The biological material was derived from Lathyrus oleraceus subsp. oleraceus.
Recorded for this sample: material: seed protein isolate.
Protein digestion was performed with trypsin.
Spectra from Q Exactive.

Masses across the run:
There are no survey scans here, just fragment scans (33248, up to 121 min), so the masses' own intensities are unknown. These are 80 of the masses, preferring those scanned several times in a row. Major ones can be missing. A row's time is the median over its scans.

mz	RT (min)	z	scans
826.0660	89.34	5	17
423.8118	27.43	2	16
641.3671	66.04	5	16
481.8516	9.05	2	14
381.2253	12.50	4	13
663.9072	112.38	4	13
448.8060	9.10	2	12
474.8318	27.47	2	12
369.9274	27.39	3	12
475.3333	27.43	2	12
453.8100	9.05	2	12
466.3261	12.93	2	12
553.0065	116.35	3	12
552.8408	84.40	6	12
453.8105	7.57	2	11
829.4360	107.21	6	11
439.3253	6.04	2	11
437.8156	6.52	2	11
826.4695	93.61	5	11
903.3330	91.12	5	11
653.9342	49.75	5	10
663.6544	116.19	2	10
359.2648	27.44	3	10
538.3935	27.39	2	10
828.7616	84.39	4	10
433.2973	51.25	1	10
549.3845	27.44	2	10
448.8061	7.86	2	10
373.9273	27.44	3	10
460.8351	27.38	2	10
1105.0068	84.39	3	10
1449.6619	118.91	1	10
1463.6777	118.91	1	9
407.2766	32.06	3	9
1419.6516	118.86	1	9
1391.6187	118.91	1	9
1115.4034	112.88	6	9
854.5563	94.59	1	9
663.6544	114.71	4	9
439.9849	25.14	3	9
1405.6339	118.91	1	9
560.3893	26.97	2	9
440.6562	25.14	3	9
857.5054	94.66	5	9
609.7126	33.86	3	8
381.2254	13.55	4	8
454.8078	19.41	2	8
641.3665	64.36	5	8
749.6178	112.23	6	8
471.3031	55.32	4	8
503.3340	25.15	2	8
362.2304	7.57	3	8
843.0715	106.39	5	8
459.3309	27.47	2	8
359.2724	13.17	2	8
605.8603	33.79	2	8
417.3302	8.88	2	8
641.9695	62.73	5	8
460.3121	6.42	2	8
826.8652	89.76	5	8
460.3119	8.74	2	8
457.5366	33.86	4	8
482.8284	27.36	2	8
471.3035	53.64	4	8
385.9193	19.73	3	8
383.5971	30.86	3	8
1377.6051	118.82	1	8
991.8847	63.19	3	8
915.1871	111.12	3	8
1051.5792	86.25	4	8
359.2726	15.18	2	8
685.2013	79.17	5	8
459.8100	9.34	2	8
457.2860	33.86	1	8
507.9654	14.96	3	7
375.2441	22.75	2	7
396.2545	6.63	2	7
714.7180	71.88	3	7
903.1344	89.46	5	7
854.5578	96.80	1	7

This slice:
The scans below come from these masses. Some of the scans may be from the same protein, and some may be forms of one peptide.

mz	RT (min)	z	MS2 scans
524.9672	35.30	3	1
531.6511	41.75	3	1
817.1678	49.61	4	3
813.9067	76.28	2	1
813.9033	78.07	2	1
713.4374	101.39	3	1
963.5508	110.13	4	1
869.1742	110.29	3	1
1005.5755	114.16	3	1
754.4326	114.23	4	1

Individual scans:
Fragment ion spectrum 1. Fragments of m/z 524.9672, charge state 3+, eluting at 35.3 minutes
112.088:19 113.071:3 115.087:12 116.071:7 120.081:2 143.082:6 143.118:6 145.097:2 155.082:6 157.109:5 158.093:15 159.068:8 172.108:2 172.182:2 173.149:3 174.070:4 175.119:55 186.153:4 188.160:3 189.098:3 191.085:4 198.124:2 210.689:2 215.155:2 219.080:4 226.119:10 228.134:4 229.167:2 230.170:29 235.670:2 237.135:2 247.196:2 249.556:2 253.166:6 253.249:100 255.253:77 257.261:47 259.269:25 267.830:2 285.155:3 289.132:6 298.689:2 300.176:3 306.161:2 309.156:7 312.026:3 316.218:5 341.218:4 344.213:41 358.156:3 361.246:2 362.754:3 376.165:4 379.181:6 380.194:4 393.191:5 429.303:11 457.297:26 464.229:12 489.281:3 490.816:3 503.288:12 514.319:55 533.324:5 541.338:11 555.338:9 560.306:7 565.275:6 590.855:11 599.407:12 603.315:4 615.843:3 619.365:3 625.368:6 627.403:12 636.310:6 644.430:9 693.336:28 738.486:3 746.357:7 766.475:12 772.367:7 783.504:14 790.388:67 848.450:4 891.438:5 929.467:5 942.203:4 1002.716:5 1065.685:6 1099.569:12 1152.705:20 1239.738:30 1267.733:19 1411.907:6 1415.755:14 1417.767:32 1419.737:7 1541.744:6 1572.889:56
Best match: [TMT6plex]-NLGLRPGATASMR (99%)
Annotated peaks:
- imm. R-NH3, 112.088
- y1-H2O, 157.109
- y1-NH3, 158.093
- y1, 175.119
- internal PGA, 226.119
- whole tag, 230.170
- y2-NH3, 289.132
- y2, 306.161
- a1, 316.218
- b1, 344.213
- y3-NH3, 376.165
- y3, 393.191
- a2, 429.303
- b2, 457.297
- y4, 464.229
- b3, 514.319
- b9 2+, 555.338
- y5, 565.275
- b10 2+, 590.855
- a4, 599.407
- b11-H2O 2+, 625.368
- b4, 627.403
- y6, 636.310
- y7, 693.336
- b5-NH3, 766.475
- b5, 783.504
- y8, 790.388
- y9-NH3, 929.467
- y11-NH3, 1099.569
- a11, 1239.738
- b11, 1267.733
- parent, 1572.889

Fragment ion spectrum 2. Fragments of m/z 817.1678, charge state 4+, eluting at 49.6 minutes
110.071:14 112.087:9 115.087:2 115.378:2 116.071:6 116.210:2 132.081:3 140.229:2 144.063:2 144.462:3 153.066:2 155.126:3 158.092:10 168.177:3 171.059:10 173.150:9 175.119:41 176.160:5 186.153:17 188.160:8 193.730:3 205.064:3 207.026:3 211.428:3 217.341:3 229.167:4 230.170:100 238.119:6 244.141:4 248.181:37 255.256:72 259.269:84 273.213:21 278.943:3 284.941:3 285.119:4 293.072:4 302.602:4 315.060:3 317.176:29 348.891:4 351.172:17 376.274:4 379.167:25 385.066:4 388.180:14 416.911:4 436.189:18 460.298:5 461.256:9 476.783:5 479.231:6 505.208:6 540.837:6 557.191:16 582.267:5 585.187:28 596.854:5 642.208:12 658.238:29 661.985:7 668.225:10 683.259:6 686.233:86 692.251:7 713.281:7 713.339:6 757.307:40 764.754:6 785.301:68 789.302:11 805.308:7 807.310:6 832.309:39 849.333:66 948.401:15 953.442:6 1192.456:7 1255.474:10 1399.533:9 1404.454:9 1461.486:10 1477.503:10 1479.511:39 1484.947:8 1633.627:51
Best match: not identified

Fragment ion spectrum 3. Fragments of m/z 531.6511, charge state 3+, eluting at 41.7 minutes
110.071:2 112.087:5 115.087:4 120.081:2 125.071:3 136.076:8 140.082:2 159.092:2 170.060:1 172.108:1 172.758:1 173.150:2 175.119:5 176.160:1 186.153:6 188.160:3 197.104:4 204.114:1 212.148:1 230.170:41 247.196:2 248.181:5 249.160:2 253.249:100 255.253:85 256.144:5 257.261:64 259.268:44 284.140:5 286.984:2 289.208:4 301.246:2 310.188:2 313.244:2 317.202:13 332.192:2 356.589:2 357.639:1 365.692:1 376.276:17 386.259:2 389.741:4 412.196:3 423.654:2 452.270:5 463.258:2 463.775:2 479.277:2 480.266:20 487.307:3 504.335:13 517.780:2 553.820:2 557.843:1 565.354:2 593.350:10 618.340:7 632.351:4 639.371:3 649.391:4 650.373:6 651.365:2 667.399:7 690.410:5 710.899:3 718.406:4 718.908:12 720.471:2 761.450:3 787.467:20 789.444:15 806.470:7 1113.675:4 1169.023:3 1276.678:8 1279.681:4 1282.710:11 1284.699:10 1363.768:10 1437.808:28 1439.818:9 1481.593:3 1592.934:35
Best match: [TMT6plex]-SYLGRPWQK[TMT6plex] (99%)
Annotated peaks:
- imm. R-NH3, 112.087
- imm. Y, 136.076
- imm. W, 159.092
- whole tag, 230.170
- a1, 289.208
- b1, 317.202
- y1, 376.276
- internal PWQ, 412.196
- b6 2+, 452.270
- y5-NH3 2+, 463.775
- b2, 480.266
- y2-NH3, 487.307
- y2, 504.335
- a3, 565.354
- b3, 593.350
- b4, 650.373
- y3, 690.410
- y4, 787.467
- b5-NH3, 789.444
- b5, 806.470
- y7, 1113.675
- parent, 1592.934

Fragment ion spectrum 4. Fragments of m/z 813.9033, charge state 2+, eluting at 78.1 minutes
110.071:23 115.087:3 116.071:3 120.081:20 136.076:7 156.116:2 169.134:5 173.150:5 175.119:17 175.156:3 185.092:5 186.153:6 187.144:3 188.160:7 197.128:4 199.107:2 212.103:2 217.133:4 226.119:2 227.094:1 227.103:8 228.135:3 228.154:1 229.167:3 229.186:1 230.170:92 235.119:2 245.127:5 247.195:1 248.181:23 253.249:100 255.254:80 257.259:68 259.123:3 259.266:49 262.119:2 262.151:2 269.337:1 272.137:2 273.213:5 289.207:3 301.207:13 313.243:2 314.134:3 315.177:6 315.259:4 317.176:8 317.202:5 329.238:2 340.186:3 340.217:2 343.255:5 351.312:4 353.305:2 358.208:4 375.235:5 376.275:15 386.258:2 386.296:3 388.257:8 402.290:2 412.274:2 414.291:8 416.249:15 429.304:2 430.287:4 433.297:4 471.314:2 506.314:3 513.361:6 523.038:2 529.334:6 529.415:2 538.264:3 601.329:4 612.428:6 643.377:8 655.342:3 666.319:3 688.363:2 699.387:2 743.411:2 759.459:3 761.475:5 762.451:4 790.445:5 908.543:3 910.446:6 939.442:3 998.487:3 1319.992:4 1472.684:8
Best match: [+229.1629]-WINFC[+45.9877]SPELSR (90%)
Annotated peaks:
- imm. F, 120.081
- y1, 175.119
- whole tag, 230.170
- y2-NH3, 245.127
- y2, 262.151
- y3-NH3, 358.208
- y3, 375.235
- a1, 388.257
- b1, 416.249
- b2, 529.334
- y5, 601.329
- b3, 643.377
- y6, 688.363
- a4, 762.451
- b4, 790.445
- b5, 939.442

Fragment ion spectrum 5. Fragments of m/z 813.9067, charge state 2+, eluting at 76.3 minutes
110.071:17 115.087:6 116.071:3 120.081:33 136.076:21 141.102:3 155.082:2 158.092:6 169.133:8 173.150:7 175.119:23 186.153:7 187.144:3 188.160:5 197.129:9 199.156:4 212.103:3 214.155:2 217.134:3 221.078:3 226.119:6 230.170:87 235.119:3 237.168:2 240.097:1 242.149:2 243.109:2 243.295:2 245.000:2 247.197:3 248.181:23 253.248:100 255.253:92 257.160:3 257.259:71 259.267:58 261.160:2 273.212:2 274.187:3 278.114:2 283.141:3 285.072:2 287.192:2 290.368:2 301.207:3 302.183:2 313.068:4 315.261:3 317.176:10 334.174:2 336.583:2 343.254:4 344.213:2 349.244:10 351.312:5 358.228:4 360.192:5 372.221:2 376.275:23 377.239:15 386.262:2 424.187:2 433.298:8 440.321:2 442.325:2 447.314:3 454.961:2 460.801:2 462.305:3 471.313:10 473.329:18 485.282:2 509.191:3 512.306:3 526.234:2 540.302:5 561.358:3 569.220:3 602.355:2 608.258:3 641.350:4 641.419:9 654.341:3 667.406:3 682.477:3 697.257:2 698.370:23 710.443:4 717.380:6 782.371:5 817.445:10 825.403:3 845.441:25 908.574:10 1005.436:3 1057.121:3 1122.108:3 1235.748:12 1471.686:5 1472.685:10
Best match: [+229.1629]-FYTGFPVYC[+45.9877]VR (90%)
Annotated peaks:
- imm. F, 120.081
- imm. Y, 136.076
- y1-NH3, 158.092
- y1, 175.119
- whole tag, 230.170
- y2-NH3, 257.160
- y2, 274.187
- a1, 349.244
- b1, 377.239
- a2, 512.306
- b2, 540.302
- y4-NH3, 569.220
- b3, 641.350
- b4, 698.370
- y6, 782.371
- a5, 817.445
- b5, 845.441

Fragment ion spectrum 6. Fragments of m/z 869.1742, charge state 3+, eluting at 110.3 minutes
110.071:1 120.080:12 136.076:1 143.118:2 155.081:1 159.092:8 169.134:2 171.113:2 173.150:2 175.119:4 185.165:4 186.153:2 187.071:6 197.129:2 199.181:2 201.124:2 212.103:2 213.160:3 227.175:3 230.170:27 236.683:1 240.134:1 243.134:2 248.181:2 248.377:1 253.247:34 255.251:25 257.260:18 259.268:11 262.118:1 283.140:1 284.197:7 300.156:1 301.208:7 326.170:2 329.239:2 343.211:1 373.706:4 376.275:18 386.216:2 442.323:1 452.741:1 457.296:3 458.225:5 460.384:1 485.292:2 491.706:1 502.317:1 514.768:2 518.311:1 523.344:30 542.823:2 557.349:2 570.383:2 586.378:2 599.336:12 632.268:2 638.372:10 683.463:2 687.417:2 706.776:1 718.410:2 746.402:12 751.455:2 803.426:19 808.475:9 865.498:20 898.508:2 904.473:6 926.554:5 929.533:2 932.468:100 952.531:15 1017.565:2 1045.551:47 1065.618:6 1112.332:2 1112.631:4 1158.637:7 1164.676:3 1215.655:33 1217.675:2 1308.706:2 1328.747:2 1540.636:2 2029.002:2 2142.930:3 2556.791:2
Best match: [TMT6plex]-APSNFGEIIGILVLSGGLDFK[TMT6plex] (99%)
Annotated peaks:
- imm. F, 120.080
- internal IG-CO, 143.118
- internal IG, 171.113
- internal LV-CO, 185.165
- internal GE, 187.071
- internal II-CO, 199.181
- internal LS, 201.124
- internal LV, 213.160
- internal II, 227.175
- whole tag, 230.170
- internal EI, 243.134
- internal NF, 262.118
- internal IIG, 284.197
- internal GEI, 300.156
- b1, 301.208
- y1, 376.275
- a3, 457.296
- b3, 485.292
- y2, 523.344
- b4, 599.336
- internal PSNFGE, 632.268
- y3, 638.372
- y11-NH3 2+, 687.417
- a5, 718.410
- b5, 746.402
- y4, 751.455
- b6, 803.426
- y5, 808.475
- y6, 865.498
- a7, 904.473
- b7, 932.468
- y7, 952.531
- b8, 1045.551
- y8, 1065.618
- b9, 1158.637
- y9, 1164.676
- b10, 1215.655
- b11, 1328.747

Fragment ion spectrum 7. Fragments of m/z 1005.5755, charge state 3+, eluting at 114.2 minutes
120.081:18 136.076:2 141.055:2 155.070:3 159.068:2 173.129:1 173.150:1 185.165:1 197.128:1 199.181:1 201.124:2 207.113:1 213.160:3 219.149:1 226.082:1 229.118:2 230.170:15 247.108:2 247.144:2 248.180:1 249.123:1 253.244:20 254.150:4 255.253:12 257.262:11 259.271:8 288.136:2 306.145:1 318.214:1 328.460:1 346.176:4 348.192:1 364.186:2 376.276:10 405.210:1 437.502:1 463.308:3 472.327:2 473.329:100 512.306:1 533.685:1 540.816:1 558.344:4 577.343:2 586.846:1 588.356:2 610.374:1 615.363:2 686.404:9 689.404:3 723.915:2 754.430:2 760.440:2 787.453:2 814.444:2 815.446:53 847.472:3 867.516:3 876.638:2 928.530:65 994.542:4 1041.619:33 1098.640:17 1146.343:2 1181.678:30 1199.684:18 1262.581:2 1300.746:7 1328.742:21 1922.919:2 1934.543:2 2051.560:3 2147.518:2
Best match: [TMT6plex]-GTGLGAEIIGTFVLVYTVFSATDPK[TMT6plex] (65%) / [TMT6plex]-GSALGAEIIGTFVLVYTVFSATDPK[TMT6plex] (35%)
The fragments do not clearly separate these candidates.
Annotated peaks, taking the likeliest candidate:
- imm. F, 120.081
- imm. Y, 136.076
- internal TV-CO, 173.129
- internal VL-CO, 185.165
- internal TV, 201.124
- internal VL, 213.160
- internal FV-CO, 219.149
- whole tag, 230.170
- internal FV, 247.144
- internal TF, 249.123
- internal GTF-H2O, 288.136
- internal GTF, 306.145
- internal VYT-H2O, 346.176
- internal TFV, 348.192
- internal VYT, 364.186
- y1, 376.276
- y2, 473.329
- b4, 558.344
- y3, 588.356
- b5, 615.363
- b6, 686.404
- y4, 689.404
- y5, 760.440
- a7, 787.453
- b7, 815.446
- y6, 847.472
- b8, 928.530
- y7, 994.542
- b9, 1041.619
- b10, 1098.640
- b11-H2O, 1181.678
- b11, 1199.684
- b12-H2O, 1328.742

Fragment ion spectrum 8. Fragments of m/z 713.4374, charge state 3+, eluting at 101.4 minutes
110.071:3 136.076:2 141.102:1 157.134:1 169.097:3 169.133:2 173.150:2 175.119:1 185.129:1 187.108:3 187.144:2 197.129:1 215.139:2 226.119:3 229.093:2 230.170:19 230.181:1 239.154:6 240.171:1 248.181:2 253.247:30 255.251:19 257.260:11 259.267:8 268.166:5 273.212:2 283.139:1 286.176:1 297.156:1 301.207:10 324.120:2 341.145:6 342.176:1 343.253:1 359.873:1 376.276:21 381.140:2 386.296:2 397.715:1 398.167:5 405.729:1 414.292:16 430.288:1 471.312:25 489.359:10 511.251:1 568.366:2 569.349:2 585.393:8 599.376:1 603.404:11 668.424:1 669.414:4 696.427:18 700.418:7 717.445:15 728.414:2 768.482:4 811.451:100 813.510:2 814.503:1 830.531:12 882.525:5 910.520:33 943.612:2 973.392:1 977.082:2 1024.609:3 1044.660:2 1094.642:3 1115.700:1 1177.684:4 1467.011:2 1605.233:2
Best match: [TMT6plex]-AIGPQDVLATLLNNLK[TMT6plex] (99%)
Annotated peaks:
- internal LA-CO, 157.134
- internal LA, 185.129
- internal TL-CO, 187.144
- internal TL-H2O, 197.129
- internal TL, 215.139
- internal PQ, 226.119
- internal NN, 229.093
- whole tag, 230.170
- internal IGP, 268.166
- a1, 273.212
- internal GPQ, 283.139
- internal LAT, 286.176
- b1, 301.207
- internal PQD, 341.145
- internal LNN, 342.176
- y1, 376.276
- a2, 386.296
- internal GPQD, 398.167
- b2, 414.292
- b3, 471.312
- y2, 489.359
- b4, 568.366
- y3-H2O, 585.393
- y3, 603.404
- b5, 696.427
- y4-NH3, 700.418
- y4, 717.445
- b6, 811.451
- y5-NH3, 813.510
- y5, 830.531
- a7, 882.525
- b7, 910.520
- y6, 943.612
- y7, 1044.660
- b9, 1094.642
- y8, 1115.700
- b10-H2O, 1177.684

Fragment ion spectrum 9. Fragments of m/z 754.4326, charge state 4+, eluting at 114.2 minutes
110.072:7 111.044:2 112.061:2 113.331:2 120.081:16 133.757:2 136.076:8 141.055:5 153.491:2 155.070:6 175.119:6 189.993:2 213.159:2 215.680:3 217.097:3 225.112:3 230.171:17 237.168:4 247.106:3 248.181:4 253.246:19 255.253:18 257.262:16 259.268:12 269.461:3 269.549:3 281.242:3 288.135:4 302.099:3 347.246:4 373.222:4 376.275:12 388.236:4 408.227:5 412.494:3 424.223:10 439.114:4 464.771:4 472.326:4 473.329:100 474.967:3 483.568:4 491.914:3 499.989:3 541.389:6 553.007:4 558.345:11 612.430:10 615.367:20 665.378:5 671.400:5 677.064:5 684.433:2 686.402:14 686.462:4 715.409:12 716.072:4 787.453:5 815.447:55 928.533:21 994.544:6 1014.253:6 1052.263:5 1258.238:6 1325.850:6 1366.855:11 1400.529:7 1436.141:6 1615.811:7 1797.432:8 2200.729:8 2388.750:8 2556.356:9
Best match: [TMT6plex]-GTGLGAEIIGTFVLVYTVFSATDPK[TMT6plex] (80%) / [TMT6plex]-GSALGAEIIGTFVLVYTVFSATDPK[TMT6plex] (10%)
The fragments do not clearly separate these candidates.
Annotated peaks, taking the likeliest candidate:
- imm. F, 120.081
- imm. Y, 136.076
- internal VL, 213.159
- whole tag, 230.171
- y2 2+, 237.168
- y1, 376.275
- b2, 388.236
- y2, 473.329
- b4, 558.345
- b5, 615.367
- b6, 686.402
- a7, 787.453
- b7, 815.447
- b8, 928.533
- y7, 994.544

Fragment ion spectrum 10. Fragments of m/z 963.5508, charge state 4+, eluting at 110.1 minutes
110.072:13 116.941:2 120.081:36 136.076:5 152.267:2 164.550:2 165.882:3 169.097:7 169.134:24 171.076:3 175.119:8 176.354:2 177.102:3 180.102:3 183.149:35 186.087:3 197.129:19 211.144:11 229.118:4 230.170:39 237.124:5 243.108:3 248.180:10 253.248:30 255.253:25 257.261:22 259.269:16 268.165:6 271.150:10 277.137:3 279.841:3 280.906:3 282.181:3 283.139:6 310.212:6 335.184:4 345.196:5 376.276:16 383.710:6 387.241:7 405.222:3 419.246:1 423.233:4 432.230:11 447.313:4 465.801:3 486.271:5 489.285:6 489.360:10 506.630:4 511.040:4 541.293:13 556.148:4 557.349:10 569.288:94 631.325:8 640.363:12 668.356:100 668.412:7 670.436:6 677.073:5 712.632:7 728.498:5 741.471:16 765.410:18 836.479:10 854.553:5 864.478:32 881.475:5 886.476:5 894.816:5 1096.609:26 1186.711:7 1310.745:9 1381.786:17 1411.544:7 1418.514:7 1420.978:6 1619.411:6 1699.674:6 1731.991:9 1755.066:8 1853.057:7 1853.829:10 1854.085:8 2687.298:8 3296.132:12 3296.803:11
Best match: [TMT6plex]-DSHVPVLAPLPIGFAVFMVHLATIPITGTGINPAR (90%)
Annotated peaks:
- imm. H, 110.072
- imm. F, 120.081
- y1, 175.119
- whole tag, 230.170
- internal PIG, 268.165
- internal LAP, 282.181
- internal NPA, 283.139
- internal PVL, 310.212
- b1, 345.196
- internal HLAT, 423.233
- b2, 432.230
- internal PIGFA, 486.271
- b7 2+, 489.285
- a3, 541.293
- b3, 569.288
- a4, 640.363
- b4, 668.356
- b5, 765.410
- a6, 836.479
- b6, 864.478
- y9, 886.476
- y11, 1096.609
- y13, 1310.745
- y14, 1381.786

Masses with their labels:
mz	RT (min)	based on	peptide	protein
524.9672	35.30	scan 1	[TMT6plex]-NLGLRPGATASMR	Eukaryotic translation initiation factor isoform 4G-1 (A0A9D4X4U4)
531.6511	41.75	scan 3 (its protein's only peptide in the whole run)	[TMT6plex]-SYLGRPWQK[TMT6plex]	Pectinesterase (A0A9D4VGH9) (rests on one peptide)
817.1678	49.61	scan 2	not assigned	-
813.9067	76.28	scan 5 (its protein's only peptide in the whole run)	[+229.1629]-FYTGFPVYC[+45.9877]VR	Uncharacterized protein (A0A9D4ZU85) (rests on one peptide)
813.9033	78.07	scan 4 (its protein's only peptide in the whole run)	[+229.1629]-WINFC[+45.9877]SPELSR	Alpha-1,4 glucan phosphorylase (A0A9D4WW19) (rests on one peptide)
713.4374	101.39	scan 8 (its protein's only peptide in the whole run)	[TMT6plex]-AIGPQDVLATLLNNLK[TMT6plex]	Splicing factor 3B subunit 1 (A0A9D5BRL5) (rests on one peptide)
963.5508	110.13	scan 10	[TMT6plex]-DSHVPVLAPLPIGFAVFMVHLATIPITGTGINPAR	Aquaporin PIP2-1 (A0A9D4XTM5)
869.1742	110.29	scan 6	[TMT6plex]-APSNFGEIIGILVLSGGLDFK[TMT6plex]	Eukaryotic translation initiation factor isoform 4G-1 (A0A9D4X4U4)
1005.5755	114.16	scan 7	[TMT6plex]-GTGLGAEIIGTFVLVYTVFSATDPK[TMT6plex] (uncertain)	Aquaporin PIP2-1 (A0A9D4XTM5), if the peptide is right
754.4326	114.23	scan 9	[TMT6plex]-GTGLGAEIIGTFVLVYTVFSATDPK[TMT6plex] (uncertain)	Aquaporin PIP2-1 (A0A9D4XTM5), if the peptide is right

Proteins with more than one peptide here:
- Scans 1 and 6: 2 peptides of Eukaryotic translation initiation factor isoform 4G-1 (KIW84_040287, A0A9D4X4U4). These scans cover residues 451-463 and 702-722 of its 772 residues.